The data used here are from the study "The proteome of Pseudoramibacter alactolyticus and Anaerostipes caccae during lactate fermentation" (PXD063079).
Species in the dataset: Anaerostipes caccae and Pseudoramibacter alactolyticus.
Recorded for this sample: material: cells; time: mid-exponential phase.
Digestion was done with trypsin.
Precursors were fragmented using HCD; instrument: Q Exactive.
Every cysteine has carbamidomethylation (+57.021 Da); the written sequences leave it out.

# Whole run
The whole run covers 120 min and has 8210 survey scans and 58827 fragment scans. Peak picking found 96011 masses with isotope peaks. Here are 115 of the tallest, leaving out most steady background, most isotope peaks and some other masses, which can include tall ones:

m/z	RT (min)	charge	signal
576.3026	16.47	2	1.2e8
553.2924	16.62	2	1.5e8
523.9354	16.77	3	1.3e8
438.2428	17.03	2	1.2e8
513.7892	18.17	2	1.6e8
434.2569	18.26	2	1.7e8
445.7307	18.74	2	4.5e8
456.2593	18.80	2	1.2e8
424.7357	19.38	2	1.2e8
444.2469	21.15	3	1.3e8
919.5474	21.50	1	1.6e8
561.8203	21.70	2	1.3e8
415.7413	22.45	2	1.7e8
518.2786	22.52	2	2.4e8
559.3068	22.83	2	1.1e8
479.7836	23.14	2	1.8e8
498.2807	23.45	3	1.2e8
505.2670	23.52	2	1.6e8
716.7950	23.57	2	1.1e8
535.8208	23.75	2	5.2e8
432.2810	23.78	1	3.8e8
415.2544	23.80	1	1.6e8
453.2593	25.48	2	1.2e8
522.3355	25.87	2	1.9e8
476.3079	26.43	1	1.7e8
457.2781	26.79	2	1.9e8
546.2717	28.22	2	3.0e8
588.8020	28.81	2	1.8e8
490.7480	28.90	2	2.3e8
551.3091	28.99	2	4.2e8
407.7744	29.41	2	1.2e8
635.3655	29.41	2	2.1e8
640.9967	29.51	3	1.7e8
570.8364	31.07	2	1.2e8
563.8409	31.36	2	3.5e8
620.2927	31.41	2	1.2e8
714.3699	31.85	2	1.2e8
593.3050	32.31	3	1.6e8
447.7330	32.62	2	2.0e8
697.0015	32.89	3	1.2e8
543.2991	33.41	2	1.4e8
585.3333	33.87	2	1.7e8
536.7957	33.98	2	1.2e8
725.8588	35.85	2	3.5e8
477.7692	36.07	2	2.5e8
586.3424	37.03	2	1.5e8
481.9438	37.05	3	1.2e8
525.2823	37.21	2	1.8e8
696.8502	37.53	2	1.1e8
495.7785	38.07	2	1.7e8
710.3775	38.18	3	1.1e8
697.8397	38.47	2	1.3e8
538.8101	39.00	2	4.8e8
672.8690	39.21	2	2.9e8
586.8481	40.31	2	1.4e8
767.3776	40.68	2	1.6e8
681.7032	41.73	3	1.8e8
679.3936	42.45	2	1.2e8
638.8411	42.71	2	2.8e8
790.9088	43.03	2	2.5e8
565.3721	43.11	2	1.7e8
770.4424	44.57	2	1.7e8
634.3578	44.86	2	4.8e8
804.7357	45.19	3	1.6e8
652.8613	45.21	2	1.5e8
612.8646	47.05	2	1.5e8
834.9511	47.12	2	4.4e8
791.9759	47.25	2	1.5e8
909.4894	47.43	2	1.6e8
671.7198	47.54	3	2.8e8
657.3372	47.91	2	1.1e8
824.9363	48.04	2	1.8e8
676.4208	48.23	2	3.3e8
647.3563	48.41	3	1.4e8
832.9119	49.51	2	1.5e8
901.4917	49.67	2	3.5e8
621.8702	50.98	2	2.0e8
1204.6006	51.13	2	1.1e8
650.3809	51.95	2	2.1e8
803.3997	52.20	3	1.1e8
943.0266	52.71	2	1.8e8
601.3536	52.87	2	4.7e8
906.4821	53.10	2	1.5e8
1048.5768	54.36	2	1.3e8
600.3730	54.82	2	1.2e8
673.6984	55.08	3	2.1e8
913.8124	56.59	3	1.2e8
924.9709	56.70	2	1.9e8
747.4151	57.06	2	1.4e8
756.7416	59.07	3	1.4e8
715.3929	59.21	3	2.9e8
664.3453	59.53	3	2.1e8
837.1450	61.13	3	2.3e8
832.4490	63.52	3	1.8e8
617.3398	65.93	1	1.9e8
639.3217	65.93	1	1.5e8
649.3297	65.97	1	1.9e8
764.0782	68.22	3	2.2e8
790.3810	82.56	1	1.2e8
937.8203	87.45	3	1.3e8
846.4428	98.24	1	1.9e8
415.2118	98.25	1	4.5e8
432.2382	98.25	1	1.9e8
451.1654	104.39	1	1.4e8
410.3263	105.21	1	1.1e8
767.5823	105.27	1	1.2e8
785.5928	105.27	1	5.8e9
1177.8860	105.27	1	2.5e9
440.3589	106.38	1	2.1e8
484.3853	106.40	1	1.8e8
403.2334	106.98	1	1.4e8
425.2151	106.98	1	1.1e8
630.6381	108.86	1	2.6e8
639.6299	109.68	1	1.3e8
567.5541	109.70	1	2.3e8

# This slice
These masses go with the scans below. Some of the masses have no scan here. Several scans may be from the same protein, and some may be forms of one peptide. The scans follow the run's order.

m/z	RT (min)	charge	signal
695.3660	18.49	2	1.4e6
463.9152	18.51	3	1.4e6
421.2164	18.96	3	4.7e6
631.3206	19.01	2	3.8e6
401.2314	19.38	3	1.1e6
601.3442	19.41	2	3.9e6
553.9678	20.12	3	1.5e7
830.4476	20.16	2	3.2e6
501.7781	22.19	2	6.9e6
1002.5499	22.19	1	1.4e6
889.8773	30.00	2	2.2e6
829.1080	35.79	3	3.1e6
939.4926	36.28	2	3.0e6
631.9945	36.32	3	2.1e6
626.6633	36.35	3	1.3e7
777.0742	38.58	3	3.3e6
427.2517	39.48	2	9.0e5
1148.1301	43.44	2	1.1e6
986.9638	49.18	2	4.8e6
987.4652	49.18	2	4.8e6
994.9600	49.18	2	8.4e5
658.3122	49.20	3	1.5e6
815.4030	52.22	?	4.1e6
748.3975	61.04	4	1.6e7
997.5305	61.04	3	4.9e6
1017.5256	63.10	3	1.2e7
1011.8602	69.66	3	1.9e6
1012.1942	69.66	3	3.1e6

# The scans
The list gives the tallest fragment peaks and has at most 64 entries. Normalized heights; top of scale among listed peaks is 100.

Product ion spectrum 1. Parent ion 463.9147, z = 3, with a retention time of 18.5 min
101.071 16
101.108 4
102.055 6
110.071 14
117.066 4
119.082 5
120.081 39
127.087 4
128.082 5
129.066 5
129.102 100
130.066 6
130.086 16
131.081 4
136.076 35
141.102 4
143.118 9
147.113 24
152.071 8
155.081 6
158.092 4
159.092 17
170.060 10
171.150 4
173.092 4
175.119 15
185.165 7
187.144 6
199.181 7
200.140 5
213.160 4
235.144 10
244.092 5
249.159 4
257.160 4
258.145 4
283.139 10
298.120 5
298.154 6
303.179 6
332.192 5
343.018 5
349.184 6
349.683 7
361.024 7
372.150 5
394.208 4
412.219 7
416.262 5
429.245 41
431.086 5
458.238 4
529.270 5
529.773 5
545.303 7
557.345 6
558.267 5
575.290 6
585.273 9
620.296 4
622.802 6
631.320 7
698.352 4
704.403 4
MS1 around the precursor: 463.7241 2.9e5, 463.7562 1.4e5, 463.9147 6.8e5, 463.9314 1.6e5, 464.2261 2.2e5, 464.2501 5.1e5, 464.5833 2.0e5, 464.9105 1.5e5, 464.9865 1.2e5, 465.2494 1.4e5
Top candidate: KWQDQFKPGQK - 99%
Assigned peaks: 101.07 = imm Q, 101.11 = a1, 120.08 = imm F, 129.10 = y1-H2O, 130.09 = y1-NH3, 147.11 = y1, 158.09 = b2 2+, 159.09 = imm W, 257.16 = y2-H2O, 258.15 = y2-NH3, 283.14 = internal PGQ, 298.15 = b2-NH3, 332.19 = y3, 372.15 = internal QDQ, 412.22 = y4-NH3, 429.25 = y4, 458.24 = parent-NH3 3+, 529.27 = y9-H2O 2+, 529.77 = b8 2+, 557.35 = y5, 558.27 = b4, 622.80 = y10-NH3 2+, 631.32 = y10 2+, 704.40 = y6

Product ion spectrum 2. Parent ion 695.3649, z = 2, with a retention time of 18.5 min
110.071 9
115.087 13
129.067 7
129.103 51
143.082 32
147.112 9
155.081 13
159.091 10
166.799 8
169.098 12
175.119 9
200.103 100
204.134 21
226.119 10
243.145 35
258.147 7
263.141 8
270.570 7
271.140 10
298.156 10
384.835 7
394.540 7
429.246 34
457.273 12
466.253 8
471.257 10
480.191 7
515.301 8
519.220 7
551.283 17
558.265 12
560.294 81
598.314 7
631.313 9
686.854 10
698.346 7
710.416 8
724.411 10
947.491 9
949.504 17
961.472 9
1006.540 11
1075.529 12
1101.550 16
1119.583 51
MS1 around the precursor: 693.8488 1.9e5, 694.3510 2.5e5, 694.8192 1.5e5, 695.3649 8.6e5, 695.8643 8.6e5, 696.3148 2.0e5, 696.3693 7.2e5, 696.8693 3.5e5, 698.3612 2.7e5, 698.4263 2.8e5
Same neutral mass as scan 1, at another charge and at about the same time. Recurring here: scan 1's b4, y1, y4 and y10 2+.
Top candidate: KWQDQFKPGQK - 90%
Assigned peaks: 129.10 = y1-H2O, 147.11 = y1, 159.09 = imm W, 258.15 = y2-NH3, 298.16 = b2-NH3, 429.25 = y4, 558.27 = b4, 631.31 = y10 2+, 686.85 = parent-NH3 2+, 947.49 = y8, 961.47 = b7

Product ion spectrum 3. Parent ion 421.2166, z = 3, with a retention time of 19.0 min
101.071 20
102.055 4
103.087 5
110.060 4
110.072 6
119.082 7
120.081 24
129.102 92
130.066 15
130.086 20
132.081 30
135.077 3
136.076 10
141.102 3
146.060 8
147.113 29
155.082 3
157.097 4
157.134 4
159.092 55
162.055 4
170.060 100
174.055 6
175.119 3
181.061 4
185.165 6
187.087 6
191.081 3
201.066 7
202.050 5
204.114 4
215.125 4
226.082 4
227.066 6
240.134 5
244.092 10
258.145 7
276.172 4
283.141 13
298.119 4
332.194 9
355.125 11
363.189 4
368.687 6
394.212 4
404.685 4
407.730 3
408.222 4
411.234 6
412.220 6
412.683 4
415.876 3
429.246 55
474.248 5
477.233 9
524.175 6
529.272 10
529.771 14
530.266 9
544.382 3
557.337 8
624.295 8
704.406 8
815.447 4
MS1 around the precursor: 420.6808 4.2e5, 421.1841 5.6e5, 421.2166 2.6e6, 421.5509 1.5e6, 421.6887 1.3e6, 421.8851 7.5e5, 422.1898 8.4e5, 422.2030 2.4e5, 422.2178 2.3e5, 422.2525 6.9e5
Compared with scan 1, the neutral mass is about 128.09 Da lighter. Shared peaks include scan 1's y1, y3, y4, y5 and y6.
Top candidate: WQDQFKPGQK - 99%
Assigned peaks: 101.07 = imm Q, 120.08 = imm F, 129.10 = y1-H2O, 130.09 = y1-NH3, 147.11 = y1, 159.09 = imm W, 215.13 = y4 2+, 258.15 = y2-NH3, 283.14 = internal PGQ, 298.12 = b2-NH3, 332.19 = y3, 408.22 = y7-NH3 2+, 411.23 = y4-H2O, 412.22 = y4-NH3, 429.25 = y4, 474.25 = y8 2+, 529.27 = y9-H2O 2+, 529.77 = y9-NH3 2+, 557.34 = y5, 704.41 = y6, 815.45 = y7-NH3

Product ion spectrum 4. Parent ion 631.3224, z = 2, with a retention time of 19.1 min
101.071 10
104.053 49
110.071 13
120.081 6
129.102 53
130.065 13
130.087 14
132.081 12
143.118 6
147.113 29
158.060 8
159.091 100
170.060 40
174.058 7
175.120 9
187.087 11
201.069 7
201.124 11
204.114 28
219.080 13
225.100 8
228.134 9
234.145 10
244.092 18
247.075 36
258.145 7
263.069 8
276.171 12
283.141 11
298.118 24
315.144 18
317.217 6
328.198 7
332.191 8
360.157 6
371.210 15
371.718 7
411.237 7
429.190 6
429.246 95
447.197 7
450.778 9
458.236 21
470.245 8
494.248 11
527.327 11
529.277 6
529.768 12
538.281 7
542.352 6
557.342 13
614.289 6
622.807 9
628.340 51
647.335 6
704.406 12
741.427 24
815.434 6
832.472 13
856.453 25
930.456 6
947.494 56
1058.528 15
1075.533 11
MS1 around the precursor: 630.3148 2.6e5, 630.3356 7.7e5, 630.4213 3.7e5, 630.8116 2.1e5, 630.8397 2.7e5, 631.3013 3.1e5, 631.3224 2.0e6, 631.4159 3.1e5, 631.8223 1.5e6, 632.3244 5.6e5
The same neutral mass as scan 3, at another charge and at about the same time. The peaks in common include scan 3's y1, y3, y4, y5 and y6.
Top candidate: WQDQFKPGQK - 99%
Assigned peaks: 101.07 = imm Q, 120.08 = imm F, 129.10 = y1-H2O, 130.09 = y1-NH3, 147.11 = y1, 159.09 = imm W, 244.09 = internal QD, 258.15 = y2-NH3, 276.17 = internal FK, 283.14 = internal PGQ, 298.12 = b2-NH3, 315.14 = b2, 332.19 = y3, 411.24 = y4-H2O, 429.25 = y4, 529.28 = y9-H2O 2+, 529.77 = y9-NH3 2+, 538.28 = y9 2+, 557.34 = y5, 622.81 = parent-NH3 2+, 704.41 = y6, 815.43 = y7-NH3, 832.47 = y7, 930.46 = b7, 947.49 = y8, 1058.53 = y9-NH3

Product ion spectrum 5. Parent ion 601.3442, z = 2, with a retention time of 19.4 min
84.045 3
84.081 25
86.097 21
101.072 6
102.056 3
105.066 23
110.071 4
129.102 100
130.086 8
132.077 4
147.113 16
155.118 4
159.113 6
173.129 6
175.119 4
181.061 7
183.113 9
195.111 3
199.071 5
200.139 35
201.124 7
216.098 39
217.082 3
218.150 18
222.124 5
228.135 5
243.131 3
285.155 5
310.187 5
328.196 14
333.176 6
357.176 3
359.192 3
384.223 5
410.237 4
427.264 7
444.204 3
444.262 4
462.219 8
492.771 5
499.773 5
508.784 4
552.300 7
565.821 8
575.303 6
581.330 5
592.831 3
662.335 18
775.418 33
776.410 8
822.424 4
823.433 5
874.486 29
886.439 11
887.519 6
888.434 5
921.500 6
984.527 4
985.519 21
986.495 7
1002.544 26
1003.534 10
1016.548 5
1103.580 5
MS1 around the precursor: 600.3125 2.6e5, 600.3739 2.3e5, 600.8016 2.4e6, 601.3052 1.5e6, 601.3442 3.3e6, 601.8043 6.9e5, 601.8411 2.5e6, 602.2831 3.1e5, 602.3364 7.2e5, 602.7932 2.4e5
Top candidate: AKQVISIEDAK - 99%
Assigned peaks: 84.05 = imm E-H2O, 84.08 = imm K-NH3, 86.10 = imm L/I, 101.07 = imm Q, 102.06 = imm E, 129.10 = y1-H2O, 130.09 = y1-NH3, 147.11 = y1, 183.11 = b2-NH3, 200.14 = b2, 201.12 = y2-NH3, 218.15 = y2, 228.14 = internal QV, 243.13 = internal IE, 310.19 = b3-H2O, 328.20 = b3, 333.18 = y3, 410.24 = b4-NH3, 427.26 = b4, 444.20 = y4-H2O, 462.22 = y4, 492.77 = b9 2+, 565.82 = y10 2+, 575.30 = y5, 592.83 = parent-NH3 2+, 662.34 = y6, 775.42 = y7, 874.49 = y8, 984.53 = b9, 985.52 = y9-NH3, 1002.54 = y9

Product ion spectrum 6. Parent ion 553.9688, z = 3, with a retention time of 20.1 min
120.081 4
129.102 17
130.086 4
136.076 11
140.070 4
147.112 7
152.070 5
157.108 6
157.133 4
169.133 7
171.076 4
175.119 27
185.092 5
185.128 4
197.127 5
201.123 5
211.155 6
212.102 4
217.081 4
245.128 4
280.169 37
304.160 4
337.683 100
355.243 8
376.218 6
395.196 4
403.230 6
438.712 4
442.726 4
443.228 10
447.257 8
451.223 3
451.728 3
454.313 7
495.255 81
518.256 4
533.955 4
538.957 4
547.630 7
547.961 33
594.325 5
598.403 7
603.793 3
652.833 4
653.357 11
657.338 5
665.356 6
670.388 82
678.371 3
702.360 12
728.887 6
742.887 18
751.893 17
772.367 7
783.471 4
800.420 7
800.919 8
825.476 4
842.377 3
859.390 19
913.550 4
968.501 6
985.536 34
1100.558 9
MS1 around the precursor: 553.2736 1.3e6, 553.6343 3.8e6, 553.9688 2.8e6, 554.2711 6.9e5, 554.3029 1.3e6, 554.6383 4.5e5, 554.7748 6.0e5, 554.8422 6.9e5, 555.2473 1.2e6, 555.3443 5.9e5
Top candidate: RVVVTDISDDRVER as its M+1 isotope - 99%
Assigned peaks: 120.08 = b2-NH3 2+, 157.11 = y1-H2O, 175.12 = y1, 201.12 = internal VT, 217.08 = internal TD, 280.17 = y4 2+, 304.16 = y2, 337.68 = y5 2+, 355.24 = b3, 395.20 = y6 2+, 403.23 = y3, 438.71 = y7 2+, 454.31 = b4, 495.26 = y8 2+, 547.63 = parent-H2O 3+, 547.96 = parent-NH3 3+, 653.36 = b6-NH3, 657.34 = y5-NH3, 670.39 = b6, 678.37 = b12 2+, 702.36 = y12 2+, 742.89 = b13 2+, 751.89 = y13 2+, 783.47 = b7, 859.39 = y7-NH3, 968.50 = b9-NH3, 985.54 = b9, 1100.56 = b10

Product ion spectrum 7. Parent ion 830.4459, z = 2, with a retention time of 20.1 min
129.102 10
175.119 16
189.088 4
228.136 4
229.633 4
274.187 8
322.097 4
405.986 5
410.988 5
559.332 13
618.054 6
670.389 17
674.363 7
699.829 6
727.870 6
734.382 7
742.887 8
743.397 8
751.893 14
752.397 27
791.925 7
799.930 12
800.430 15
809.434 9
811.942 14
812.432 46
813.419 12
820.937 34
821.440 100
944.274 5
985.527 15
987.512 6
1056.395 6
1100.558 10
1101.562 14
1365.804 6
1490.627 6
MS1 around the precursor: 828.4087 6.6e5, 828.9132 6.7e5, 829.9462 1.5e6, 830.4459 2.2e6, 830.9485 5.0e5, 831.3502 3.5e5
Top candidate: RVVVTDISDDRVER as its M+1 isotope - 80%; else none of these - 20%
Assigned peaks: 175.12 = y1, 559.33 = y4, 670.39 = b6, 674.36 = y5, 734.38 = b13-NH3 2+, 742.89 = b13 2+, 751.89 = y13 2+, 752.40 = y13 2+ M+1, 820.94 = parent-H2O 2+, 821.44 = parent-NH3 2+, 985.53 = b9, 1100.56 = b10, 1101.56 = b10 M+1

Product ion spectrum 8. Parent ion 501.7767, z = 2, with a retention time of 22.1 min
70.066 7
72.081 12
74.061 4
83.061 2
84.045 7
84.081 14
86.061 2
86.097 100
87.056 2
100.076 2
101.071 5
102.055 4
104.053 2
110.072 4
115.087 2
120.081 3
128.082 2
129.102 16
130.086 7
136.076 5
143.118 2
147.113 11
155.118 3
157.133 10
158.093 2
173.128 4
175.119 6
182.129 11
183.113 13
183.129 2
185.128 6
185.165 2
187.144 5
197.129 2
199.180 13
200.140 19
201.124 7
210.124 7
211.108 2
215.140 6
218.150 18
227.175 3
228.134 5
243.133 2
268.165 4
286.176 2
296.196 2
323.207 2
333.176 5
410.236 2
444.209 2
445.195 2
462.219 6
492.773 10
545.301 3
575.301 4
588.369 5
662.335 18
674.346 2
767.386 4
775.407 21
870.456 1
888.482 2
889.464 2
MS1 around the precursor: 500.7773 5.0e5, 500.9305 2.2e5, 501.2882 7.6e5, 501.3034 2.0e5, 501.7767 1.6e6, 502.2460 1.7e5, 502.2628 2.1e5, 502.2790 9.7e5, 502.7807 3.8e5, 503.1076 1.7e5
Relative to scan 5, this peptide measures about 199.13 Da lighter. Recurring here: that scan's y1, y2, y3, y4, y5 and y6. Moved by the same mass: scan 5's b4 to 228.13 (b2 here).
Top candidate: QVISIEDAK - 99%
Assigned peaks: 72.08 = imm V, 84.05 = imm E-H2O, 84.08 = imm K-NH3, 86.10 = imm L/I, 101.07 = a1, 102.06 = imm E, 129.10 = y1-H2O, 130.09 = y1-NH3, 147.11 = y1, 200.14 = a2, 201.12 = y2-NH3, 210.12 = b2-H2O, 211.11 = b2-NH3, 215.14 = internal IE-CO, 218.15 = y2, 228.13 = b2, 243.13 = internal IE, 323.21 = b3-H2O, 333.18 = y3, 410.24 = b4-H2O, 444.21 = y4-H2O, 445.20 = y4-NH3, 462.22 = y4, 492.77 = parent-H2O 2+, 575.30 = y5, 662.34 = y6, 767.39 = b7-H2O

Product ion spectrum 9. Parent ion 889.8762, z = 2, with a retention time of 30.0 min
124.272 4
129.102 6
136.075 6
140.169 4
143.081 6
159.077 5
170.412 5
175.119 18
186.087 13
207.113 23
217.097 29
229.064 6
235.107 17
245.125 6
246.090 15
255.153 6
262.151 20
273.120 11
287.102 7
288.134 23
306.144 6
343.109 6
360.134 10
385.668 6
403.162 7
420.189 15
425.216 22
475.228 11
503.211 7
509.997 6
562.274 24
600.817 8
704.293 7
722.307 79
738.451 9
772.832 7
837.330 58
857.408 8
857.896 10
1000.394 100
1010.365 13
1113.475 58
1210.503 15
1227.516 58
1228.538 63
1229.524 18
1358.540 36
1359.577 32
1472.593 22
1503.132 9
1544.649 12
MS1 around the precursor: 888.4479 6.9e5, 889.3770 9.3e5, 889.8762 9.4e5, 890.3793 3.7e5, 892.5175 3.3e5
Top candidate: FSANMNLYDCHYSR as its M+1 isotope - 99%
Assigned peaks: 136.08 = imm Y, 159.08 = internal SA, 175.12 = y1, 186.09 = internal AN, 207.11 = a2, 217.10 = b2-H2O, 235.11 = b2, 245.13 = y2-NH3, 246.09 = internal NM, 262.15 = y2, 273.12 = internal SAN, 288.13 = b3-H2O, 306.14 = b3, 360.13 = internal NMN, 403.16 = b4-NH3, 420.19 = b4, 425.22 = y3, 562.27 = y4, 704.29 = y5-H2O, 722.31 = y5, 837.33 = y6, 1000.39 = y7, 1113.48 = y8, 1210.50 = y9-NH3, 1227.52 = y9, 1472.59 = y11

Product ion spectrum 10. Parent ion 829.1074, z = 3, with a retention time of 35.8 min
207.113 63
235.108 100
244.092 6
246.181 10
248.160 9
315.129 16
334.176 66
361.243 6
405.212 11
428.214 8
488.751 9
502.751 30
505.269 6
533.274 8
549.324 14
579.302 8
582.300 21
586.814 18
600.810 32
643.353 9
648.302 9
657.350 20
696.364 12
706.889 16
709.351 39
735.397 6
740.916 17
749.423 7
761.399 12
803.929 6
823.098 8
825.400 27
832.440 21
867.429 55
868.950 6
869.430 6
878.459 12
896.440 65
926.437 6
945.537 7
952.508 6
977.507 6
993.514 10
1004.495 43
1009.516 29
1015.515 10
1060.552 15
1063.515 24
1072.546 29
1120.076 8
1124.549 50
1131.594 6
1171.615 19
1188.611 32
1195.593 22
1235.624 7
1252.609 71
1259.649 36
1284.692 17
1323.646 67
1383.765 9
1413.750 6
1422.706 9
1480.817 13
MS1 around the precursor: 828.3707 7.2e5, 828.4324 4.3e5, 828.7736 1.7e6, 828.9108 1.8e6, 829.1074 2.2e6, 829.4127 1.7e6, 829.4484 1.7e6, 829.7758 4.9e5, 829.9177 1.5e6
Top candidate: RVPNDVADHPVLVGHEFAGDIVK as its M+1 isotope - 99%
Assigned peaks: 244.09 = internal AGD, 246.18 = y2, 502.75 = b9 2+, 582.30 = b5, 600.81 = b11 2+, 657.35 = b12 2+, 706.89 = b13 2+, 735.40 = b14 2+, 740.92 = y14 2+, 749.42 = y7, 803.93 = b15 2+, 823.10 = parent-NH3 3+, 867.43 = b8, 878.46 = y8, 977.51 = b18 2+, 1004.50 = b9, 1009.52 = y19 2+, 1015.52 = y9, 1063.52 = b20 2+, 1072.55 = y10, 1120.08 = b21 2+, 1171.62 = y11, 1284.69 = y12, 1383.77 = y13, 1480.82 = y14

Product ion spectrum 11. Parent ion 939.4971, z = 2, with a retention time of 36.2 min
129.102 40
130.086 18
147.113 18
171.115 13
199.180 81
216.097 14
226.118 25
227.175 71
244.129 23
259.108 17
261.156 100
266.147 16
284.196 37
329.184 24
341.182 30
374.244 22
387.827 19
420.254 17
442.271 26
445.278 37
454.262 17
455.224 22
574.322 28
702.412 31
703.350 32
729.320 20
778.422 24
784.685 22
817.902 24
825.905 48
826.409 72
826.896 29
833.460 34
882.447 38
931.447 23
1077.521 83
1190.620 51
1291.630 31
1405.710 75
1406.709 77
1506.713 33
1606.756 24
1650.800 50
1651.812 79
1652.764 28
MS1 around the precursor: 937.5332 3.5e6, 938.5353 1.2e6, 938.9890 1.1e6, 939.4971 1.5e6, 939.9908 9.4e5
Top candidate: ILGSTGGTIEDMKEAINK as its M+1 isotope - 99%
Assigned peaks: 129.10 = y1-H2O, 130.09 = y1-NH3, 147.11 = y1, 171.12 = internal LG, 199.18 = a2, 216.10 = internal TGG, 227.18 = b2, 244.13 = y2-NH3, 261.16 = y2, 284.20 = b3, 329.18 = internal KEA, 374.24 = y3, 445.28 = y4, 454.26 = b5-H2O, 574.32 = y5, 702.41 = y6, 703.35 = y13 2+, 825.91 = y16 2+, 826.41 = y16 2+ M+1, 833.46 = y7, 882.45 = y17 2+, 931.45 = y8-NH3, 1077.52 = y9, 1190.62 = y10, 1405.71 = y13, 1406.71 = y13 M+1, 1650.80 = y16, 1651.81 = y16 M+1

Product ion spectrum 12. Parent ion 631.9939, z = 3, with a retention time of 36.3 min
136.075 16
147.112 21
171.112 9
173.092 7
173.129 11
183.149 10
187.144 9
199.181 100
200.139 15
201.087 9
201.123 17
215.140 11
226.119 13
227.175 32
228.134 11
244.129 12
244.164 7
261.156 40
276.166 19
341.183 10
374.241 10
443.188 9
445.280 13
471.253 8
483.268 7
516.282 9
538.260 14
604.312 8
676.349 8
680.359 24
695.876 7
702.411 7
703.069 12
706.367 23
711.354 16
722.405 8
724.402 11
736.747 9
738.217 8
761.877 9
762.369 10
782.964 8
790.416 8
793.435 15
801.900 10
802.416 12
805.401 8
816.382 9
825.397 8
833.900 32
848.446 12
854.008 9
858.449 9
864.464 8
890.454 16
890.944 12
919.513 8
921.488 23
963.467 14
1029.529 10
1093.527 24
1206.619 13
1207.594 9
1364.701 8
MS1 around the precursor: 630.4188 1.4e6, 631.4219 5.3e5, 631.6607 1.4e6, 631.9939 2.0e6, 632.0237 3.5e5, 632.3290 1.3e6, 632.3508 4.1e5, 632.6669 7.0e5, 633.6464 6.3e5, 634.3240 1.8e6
Top candidate: ILGSTGGTIEDM[+15.9949]KEAINK as its M+1 isotope - 99%
Assigned peaks: 147.11 = y1, 171.11 = internal LG, 173.09 = internal EA-CO, 187.14 = internal TI-CO, 199.18 = a2, 200.14 = internal IN-CO, 201.09 = internal EA, 215.14 = internal TI, 227.18 = b2, 228.13 = internal IN, 244.13 = y2-NH3, 261.16 = y2, 374.24 = y3, 445.28 = y4, 538.26 = y9-H2O 2+, 702.41 = y6, 711.35 = y13 2+, 761.88 = y14 2+, 801.90 = y16-CH4SO 2+, 805.40 = y15 2+, 825.40 = y16-NH3 2+, 833.90 = y16 2+, 858.45 = y17-CH4SO 2+, 890.45 = y17 2+, 1029.53 = y9-CH4SO, 1093.53 = y9, 1206.62 = y10

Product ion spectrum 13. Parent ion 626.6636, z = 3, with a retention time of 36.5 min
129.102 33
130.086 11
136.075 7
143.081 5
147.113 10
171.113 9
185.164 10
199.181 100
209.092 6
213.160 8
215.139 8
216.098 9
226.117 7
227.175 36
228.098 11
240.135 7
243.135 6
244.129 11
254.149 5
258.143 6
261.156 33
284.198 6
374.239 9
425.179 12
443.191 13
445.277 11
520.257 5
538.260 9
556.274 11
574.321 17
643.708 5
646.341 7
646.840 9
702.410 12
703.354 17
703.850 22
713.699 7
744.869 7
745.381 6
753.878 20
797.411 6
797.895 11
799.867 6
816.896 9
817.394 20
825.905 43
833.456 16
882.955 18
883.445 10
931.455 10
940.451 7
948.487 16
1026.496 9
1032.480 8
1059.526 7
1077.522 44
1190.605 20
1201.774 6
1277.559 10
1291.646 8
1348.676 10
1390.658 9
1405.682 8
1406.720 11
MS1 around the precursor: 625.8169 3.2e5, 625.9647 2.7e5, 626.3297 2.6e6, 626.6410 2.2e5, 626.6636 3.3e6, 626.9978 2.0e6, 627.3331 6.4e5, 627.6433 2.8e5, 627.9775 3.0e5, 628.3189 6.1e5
Top candidate: ILGSTGGTIEDMKEAINK as its M+1 isotope - 99%
Assigned peaks: 129.10 = y1-H2O, 130.09 = y1-NH3, 147.11 = y1, 171.11 = internal LG, 199.18 = a2, 215.14 = internal TI, 216.10 = internal TGG, 227.18 = b2, 240.14 = internal KE-H2O, 243.14 = internal IE, 244.13 = y2-NH3, 258.14 = internal KE, 261.16 = y2, 284.20 = b3, 374.24 = y3, 445.28 = y4, 574.32 = y5, 646.34 = y11 2+, 646.84 = y11 2+ M+1, 702.41 = y6, 703.35 = y13 2+, 703.85 = y13 2+ M+1, 744.87 = y14-H2O 2+, 753.88 = y14 2+, 816.90 = y16-H2O 2+, 817.39 = y16-NH3 2+, 825.91 = y16 2+, 833.46 = y7, 931.46 = y8-NH3, 948.49 = y8, 1059.53 = y9-H2O, 1077.52 = y9, 1190.61 = y10, 1291.65 = y11, 1348.68 = y12, 1405.68 = y13

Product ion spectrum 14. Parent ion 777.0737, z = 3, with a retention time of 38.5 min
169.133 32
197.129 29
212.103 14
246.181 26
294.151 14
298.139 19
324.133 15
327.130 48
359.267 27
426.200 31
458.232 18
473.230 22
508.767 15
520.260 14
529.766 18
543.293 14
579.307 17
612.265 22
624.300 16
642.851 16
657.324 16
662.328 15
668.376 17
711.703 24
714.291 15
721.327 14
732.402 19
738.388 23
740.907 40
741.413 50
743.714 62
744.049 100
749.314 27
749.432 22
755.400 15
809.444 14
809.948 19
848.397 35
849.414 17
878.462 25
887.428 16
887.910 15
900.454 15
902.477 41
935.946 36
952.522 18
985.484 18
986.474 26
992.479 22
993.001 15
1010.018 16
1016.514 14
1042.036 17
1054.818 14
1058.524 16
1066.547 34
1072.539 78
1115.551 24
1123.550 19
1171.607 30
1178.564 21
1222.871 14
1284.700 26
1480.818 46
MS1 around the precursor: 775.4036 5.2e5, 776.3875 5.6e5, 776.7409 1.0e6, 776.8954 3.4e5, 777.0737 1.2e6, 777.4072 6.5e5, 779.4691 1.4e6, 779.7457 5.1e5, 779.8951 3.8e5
Top candidate: VPNDVADHPVLVGHEFAGDIVK as its M+1 isotope - 99%
Assigned peaks: 169.13 = a2, 197.13 = b2, 212.10 = internal PN, 246.18 = y2, 324.13 = internal ADH, 327.13 = internal PND, 359.27 = y3, 426.20 = b4, 473.23 = b9 2+, 579.31 = b11 2+, 612.27 = internal PNDVAD, 642.85 = y12 2+, 732.40 = y7-NH3, 740.91 = y14 2+, 741.41 = y14 2+ M+1, 743.71 = y21 3+, 744.05 = y21 3+ M+1, 749.43 = y7, 809.44 = y15 2+, 809.95 = y15 2+ M+1, 848.40 = b8, 878.46 = y8, 902.48 = y17 2+, 985.48 = b19 2+, 1042.04 = b20 2+, 1066.55 = y20 2+, 1072.54 = y10, 1171.61 = y11, 1284.70 = y12, 1480.82 = y14

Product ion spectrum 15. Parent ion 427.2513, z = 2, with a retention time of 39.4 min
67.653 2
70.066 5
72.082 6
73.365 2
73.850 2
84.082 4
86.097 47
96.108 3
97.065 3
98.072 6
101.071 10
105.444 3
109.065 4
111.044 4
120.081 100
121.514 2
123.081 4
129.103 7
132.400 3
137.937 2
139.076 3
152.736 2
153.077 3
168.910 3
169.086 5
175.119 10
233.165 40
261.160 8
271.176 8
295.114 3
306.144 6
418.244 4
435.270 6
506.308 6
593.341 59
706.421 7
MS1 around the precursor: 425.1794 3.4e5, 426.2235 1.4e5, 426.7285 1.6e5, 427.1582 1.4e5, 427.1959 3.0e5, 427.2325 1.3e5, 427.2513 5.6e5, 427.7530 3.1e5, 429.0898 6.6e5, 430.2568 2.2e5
Top candidate: FLSAFLR - 99%
Assigned peaks: 86.10 = imm L/I, 120.08 = imm F, 175.12 = y1, 233.17 = a2, 261.16 = b2, 271.18 = y2-NH3, 306.14 = internal SAF, 418.24 = parent-H2O 2+, 435.27 = y3, 506.31 = y4, 593.34 = y5, 706.42 = y6

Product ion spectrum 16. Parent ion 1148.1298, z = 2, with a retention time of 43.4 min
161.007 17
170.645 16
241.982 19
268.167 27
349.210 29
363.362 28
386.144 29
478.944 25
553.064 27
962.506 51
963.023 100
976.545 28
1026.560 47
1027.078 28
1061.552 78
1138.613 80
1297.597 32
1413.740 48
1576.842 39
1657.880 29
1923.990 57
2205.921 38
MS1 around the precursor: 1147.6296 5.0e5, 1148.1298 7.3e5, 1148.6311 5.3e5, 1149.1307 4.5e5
Top candidate: EIKPAVMITHIGGIDAVAETTK as its M+1 isotope - 60%; else none of these - 40%
Assigned peaks: 268.17 = internal PAV, 349.21 = y3, 962.51 = y19 2+, 1026.56 = y20 2+, 1061.55 = y11, 1138.61 = parent-H2O 2+, 1923.99 = y19

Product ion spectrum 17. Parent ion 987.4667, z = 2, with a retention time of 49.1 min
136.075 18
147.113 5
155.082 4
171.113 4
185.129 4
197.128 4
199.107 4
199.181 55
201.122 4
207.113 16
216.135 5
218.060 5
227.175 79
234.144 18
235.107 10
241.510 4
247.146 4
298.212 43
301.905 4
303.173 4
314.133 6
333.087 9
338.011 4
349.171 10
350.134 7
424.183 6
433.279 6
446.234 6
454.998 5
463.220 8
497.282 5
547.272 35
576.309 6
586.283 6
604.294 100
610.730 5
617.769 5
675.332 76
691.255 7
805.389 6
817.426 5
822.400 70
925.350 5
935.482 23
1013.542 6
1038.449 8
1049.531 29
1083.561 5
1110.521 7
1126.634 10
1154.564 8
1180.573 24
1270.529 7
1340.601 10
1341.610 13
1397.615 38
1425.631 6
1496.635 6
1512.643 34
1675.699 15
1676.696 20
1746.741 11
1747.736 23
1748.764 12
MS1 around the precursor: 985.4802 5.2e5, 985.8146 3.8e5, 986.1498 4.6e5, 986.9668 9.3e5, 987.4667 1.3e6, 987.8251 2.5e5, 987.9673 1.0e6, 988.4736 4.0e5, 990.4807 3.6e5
Top candidate: LLAYDGCMNLFAGPTDSK as its M+1 isotope - 99%
Assigned peaks: 136.08 = imm Y, 147.11 = y1, 155.08 = internal GP, 171.11 = internal PT-CO, 185.13 = internal LA, 199.11 = internal PT, 199.18 = a2, 207.11 = internal AY-CO, 216.14 = y2-H2O, 218.06 = internal GC, 227.18 = b2, 234.14 = y2, 235.11 = internal AY, 298.21 = b3, 314.13 = internal PTD, 333.09 = internal DGC, 349.17 = y3, 350.13 = internal AYD, 463.22 = internal LAYD, 547.27 = y5, 576.31 = b5, 586.28 = y6-H2O, 604.29 = y6, 675.33 = y7, 822.40 = y8, 935.48 = y9, 1038.45 = b9, 1049.53 = y10, 1180.57 = y11, 1340.60 = y12, 1341.61 = y12 M+1, 1397.62 = y13, 1512.64 = y14, 1675.70 = y15, 1676.70 = y15 M+1, 1746.74 = y16, 1747.74 = y16 M+1

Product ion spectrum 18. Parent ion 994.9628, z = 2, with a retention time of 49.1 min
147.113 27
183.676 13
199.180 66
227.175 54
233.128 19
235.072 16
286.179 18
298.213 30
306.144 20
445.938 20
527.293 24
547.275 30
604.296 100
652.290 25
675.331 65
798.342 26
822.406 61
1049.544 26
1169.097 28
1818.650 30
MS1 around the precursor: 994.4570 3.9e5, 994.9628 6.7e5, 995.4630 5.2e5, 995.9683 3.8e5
Top candidate: LLAYDGCM[+15.9949]NLFAGPTDSK - 90%
Assigned peaks: 147.11 = y1, 199.18 = a2, 227.18 = b2, 298.21 = b3, 547.28 = y5, 604.30 = y6, 675.33 = y7, 822.41 = y8, 1049.54 = y10

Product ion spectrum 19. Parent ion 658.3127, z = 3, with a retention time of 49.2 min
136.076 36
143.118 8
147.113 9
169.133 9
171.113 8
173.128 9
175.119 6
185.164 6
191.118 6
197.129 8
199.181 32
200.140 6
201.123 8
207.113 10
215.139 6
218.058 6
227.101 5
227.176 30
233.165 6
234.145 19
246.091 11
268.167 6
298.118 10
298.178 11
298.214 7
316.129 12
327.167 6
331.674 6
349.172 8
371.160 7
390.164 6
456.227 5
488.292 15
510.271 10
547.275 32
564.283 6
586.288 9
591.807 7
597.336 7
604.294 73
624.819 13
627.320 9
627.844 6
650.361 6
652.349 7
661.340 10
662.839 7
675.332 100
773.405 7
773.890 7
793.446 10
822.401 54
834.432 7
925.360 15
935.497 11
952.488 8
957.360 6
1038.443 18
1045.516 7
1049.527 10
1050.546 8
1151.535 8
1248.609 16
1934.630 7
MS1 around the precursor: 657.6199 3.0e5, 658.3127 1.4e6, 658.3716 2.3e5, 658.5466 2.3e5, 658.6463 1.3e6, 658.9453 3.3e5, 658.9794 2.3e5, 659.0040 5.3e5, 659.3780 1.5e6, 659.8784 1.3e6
Relative to scan 18, this peptide measures about 15.99 Da lighter. Recurring here: scan 18's b2, b3, y1, y5, y6, y7, y8 and y10.
Top candidate: LLAYDGCMNLFAGPTDSK - 99%
Assigned peaks: 136.08 = imm Y, 147.11 = y1, 199.18 = a2, 218.06 = internal GC, 227.18 = b2, 234.15 = y2, 246.09 = internal MN, 298.21 = b3, 327.17 = internal AGPT, 349.17 = y3, 547.28 = y5, 586.29 = y6-H2O, 604.29 = y6, 675.33 = y7, 822.40 = y8, 1038.44 = b9, 1049.53 = y10, 1151.54 = b10

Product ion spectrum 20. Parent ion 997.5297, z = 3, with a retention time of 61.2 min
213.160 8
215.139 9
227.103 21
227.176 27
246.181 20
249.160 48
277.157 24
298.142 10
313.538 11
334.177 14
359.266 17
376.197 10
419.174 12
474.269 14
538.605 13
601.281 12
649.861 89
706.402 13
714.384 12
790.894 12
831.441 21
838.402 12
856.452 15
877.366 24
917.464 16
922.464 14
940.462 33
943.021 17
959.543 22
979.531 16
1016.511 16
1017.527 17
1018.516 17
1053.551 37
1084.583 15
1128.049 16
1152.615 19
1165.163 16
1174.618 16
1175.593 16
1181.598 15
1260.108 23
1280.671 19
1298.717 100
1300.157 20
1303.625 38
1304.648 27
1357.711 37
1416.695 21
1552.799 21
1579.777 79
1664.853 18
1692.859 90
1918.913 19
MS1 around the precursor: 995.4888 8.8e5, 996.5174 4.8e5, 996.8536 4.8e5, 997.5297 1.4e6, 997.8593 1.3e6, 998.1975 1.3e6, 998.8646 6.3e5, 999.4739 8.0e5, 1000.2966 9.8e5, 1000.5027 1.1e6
Top candidate: LYGVDDIRLEEFELPEIKDDEILVK - 90%
Assigned peaks: 213.16 = internal LV, 227.10 = internal PE, 227.18 = internal IL, 246.18 = y2, 249.16 = a2, 277.16 = b2, 334.18 = b3, 359.27 = y3, 649.86 = y11 2+, 706.40 = y12 2+, 831.44 = y7, 838.40 = b14-NH3 2+, 959.54 = y8, 1016.51 = b17 2+, 1174.62 = b10, 1260.11 = b21 2+, 1298.72 = y11, 1357.71 = y23 2+, 1579.78 = b13, 1664.85 = a14, 1692.86 = b14, 1918.91 = b16

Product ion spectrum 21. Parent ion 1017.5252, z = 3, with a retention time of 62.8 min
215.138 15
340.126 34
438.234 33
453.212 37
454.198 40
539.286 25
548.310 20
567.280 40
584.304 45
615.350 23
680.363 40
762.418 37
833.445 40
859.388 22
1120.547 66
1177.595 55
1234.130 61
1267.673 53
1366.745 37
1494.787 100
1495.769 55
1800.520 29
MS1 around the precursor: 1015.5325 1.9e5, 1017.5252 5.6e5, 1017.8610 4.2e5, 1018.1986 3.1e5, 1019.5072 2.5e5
Top candidate: EGGNILILGGCGPM[+15.9949]GLGAVSYALAFENKPK as its M+1 isotope - 80%; else EGGNILILGGCGP[+15.9949]MGLGAVSYALAFENKPK as its M+1 isotope - 10%
Assigned peaks under the best match: 340.13 = b4-H2O, 453.21 = b5-H2O, 454.20 = b5-NH3, 567.28 = b6-NH3, 584.30 = b6, 615.35 = y5, 680.36 = b7-NH3, 762.42 = y6, 833.45 = y7, 1120.55 = y22 2+, 1267.67 = y11, 1366.75 = y12, 1494.79 = y14

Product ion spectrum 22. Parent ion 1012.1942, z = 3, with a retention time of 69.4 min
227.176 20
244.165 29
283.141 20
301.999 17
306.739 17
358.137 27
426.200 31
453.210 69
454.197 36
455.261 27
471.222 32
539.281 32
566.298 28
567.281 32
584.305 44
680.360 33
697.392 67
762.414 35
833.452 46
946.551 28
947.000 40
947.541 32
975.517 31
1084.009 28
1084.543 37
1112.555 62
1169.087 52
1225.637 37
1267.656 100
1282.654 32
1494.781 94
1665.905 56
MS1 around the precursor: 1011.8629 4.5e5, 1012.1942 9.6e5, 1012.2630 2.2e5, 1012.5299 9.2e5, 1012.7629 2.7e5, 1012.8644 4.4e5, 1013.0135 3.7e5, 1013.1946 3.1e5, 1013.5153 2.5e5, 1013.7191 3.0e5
Top candidate: EGGNILILGGCGPMGLGAVSYALAFENKPK as its M+1 isotope - 90%
Assigned peaks: 227.18 = internal IL, 244.17 = y2, 358.14 = b4, 453.21 = b5-H2O, 454.20 = b5-NH3, 471.22 = b5, 566.30 = b6-H2O, 567.28 = b6-NH3, 584.31 = b6, 680.36 = b7-NH3, 697.39 = b7, 762.41 = y6, 833.45 = y7, 946.55 = y8, 947.00 = y18 2+, 975.52 = y19 2+, 1084.54 = b11, 1112.56 = y22 2+, 1169.09 = y23 2+, 1225.64 = y24 2+, 1267.66 = y11, 1494.78 = y14

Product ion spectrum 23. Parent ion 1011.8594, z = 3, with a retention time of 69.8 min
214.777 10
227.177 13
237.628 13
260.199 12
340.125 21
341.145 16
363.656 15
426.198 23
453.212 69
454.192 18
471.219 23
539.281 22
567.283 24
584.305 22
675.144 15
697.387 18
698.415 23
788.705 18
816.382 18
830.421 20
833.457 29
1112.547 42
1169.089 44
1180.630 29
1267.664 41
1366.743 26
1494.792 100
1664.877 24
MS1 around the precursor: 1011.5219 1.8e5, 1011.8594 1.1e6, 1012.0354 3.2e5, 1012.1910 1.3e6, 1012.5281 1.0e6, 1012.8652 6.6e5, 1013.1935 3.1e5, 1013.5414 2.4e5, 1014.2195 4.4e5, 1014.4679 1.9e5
Top candidate: EGGNILILGGCGPMGLGAVSYALAFENKPK - 90%
Assigned peaks: 227.18 = internal IL, 340.13 = b4-H2O, 453.21 = b5-H2O, 454.19 = b5-NH3, 471.22 = b5, 567.28 = b6-NH3, 584.31 = b6, 697.39 = b7, 833.46 = y7, 1112.55 = y22 2+, 1169.09 = y23 2+, 1180.63 = y10, 1267.66 = y11, 1366.74 = y12, 1494.79 = y14

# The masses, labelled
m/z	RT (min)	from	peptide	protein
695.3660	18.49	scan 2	KWQDQFKPGQK	GroES-like protein (B0MBE0)
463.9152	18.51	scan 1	KWQDQFKPGQK	GroES-like protein (B0MBE0)
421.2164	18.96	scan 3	WQDQFKPGQK	GroES-like protein (B0MBE0)
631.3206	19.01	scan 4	WQDQFKPGQK	GroES-like protein (B0MBE0)
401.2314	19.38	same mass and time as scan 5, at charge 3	AKQVISIEDAK	GroES-like protein (B0MBE0)
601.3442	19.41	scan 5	AKQVISIEDAK	GroES-like protein (B0MBE0)
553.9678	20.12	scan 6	RVVVTDISDDRVER as its M+1 isotope	GroES-like protein (B0MBE0)
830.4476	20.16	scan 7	RVVVTDISDDRVER as its M+1 isotope (uncertain)	GroES-like protein (B0MBE0), if the peptide is right
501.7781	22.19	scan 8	QVISIEDAK	GroES-like protein (B0MBE0)
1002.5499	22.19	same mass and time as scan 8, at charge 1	QVISIEDAK	GroES-like protein (B0MBE0)
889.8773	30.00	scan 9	FSANMNLYDCHYSR as its M+1 isotope	GroES-like protein (B0MBE0)
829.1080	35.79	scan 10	RVPNDVADHPVLVGHEFAGDIVK as its M+1 isotope	GroES-like protein (B0MBE0)
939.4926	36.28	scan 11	ILGSTGGTIEDMKEAINK as its M+1 isotope	GroES-like protein (B0MBE0)
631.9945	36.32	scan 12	ILGSTGGTIEDM[+15.9949]KEAINK as its M+1 isotope	GroES-like protein (B0MBE0)
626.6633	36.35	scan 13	ILGSTGGTIEDMKEAINK as its M+1 isotope	GroES-like protein (B0MBE0)
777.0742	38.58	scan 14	VPNDVADHPVLVGHEFAGDIVK as its M+1 isotope	GroES-like protein (B0MBE0)
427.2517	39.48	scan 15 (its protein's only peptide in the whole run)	FLSAFLR	MobA-like NTP transferase domain-containing protein (B0MJD7) (rests on one peptide)
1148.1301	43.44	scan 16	EIKPAVMITHIGGIDAVAETTK as its M+1 isotope (uncertain)	GroES-like protein (B0MBE0), if the peptide is right
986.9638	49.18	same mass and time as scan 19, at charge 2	LLAYDGCMNLFAGPTDSK	GroES-like protein (B0MBE0)
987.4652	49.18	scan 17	LLAYDGCMNLFAGPTDSK as its M+1 isotope	GroES-like protein (B0MBE0)
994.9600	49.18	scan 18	LLAYDGCM[+15.9949]NLFAGPTDSK	GroES-like protein (B0MBE0)
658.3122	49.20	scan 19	LLAYDGCMNLFAGPTDSK	GroES-like protein (B0MBE0)
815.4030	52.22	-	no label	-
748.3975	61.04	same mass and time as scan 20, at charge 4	LYGVDDIRLEEFELPEIKDDEILVK	GroES-like protein (B0MBE0)
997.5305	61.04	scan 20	LYGVDDIRLEEFELPEIKDDEILVK	GroES-like protein (B0MBE0)
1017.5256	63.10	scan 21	EGGNILILGGCGPM[+15.9949]GLGAVSYALAFENKPK as its M+1 isotope (site uncertain)	GroES-like protein (B0MBE0)
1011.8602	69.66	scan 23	EGGNILILGGCGPMGLGAVSYALAFENKPK	GroES-like protein (B0MBE0)
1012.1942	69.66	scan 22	EGGNILILGGCGPMGLGAVSYALAFENKPK as its M+1 isotope	GroES-like protein (B0MBE0)

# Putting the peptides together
- Scans 1, 2, 3, 4, 5, 6, 8, 9, 10, 11, 12, 13, 14, 17, 18, 19, 20, 21, 22 and 23: 12 peptides of GroES-like protein (ANACAC_00867, B0MBE0, Anaerostipes caccae). These scans cover residues 19-43, 65-87, 91-101, 184-238, 287-318 and 321-338 of its 428 residues. Scans 7 and 16 may belong here too.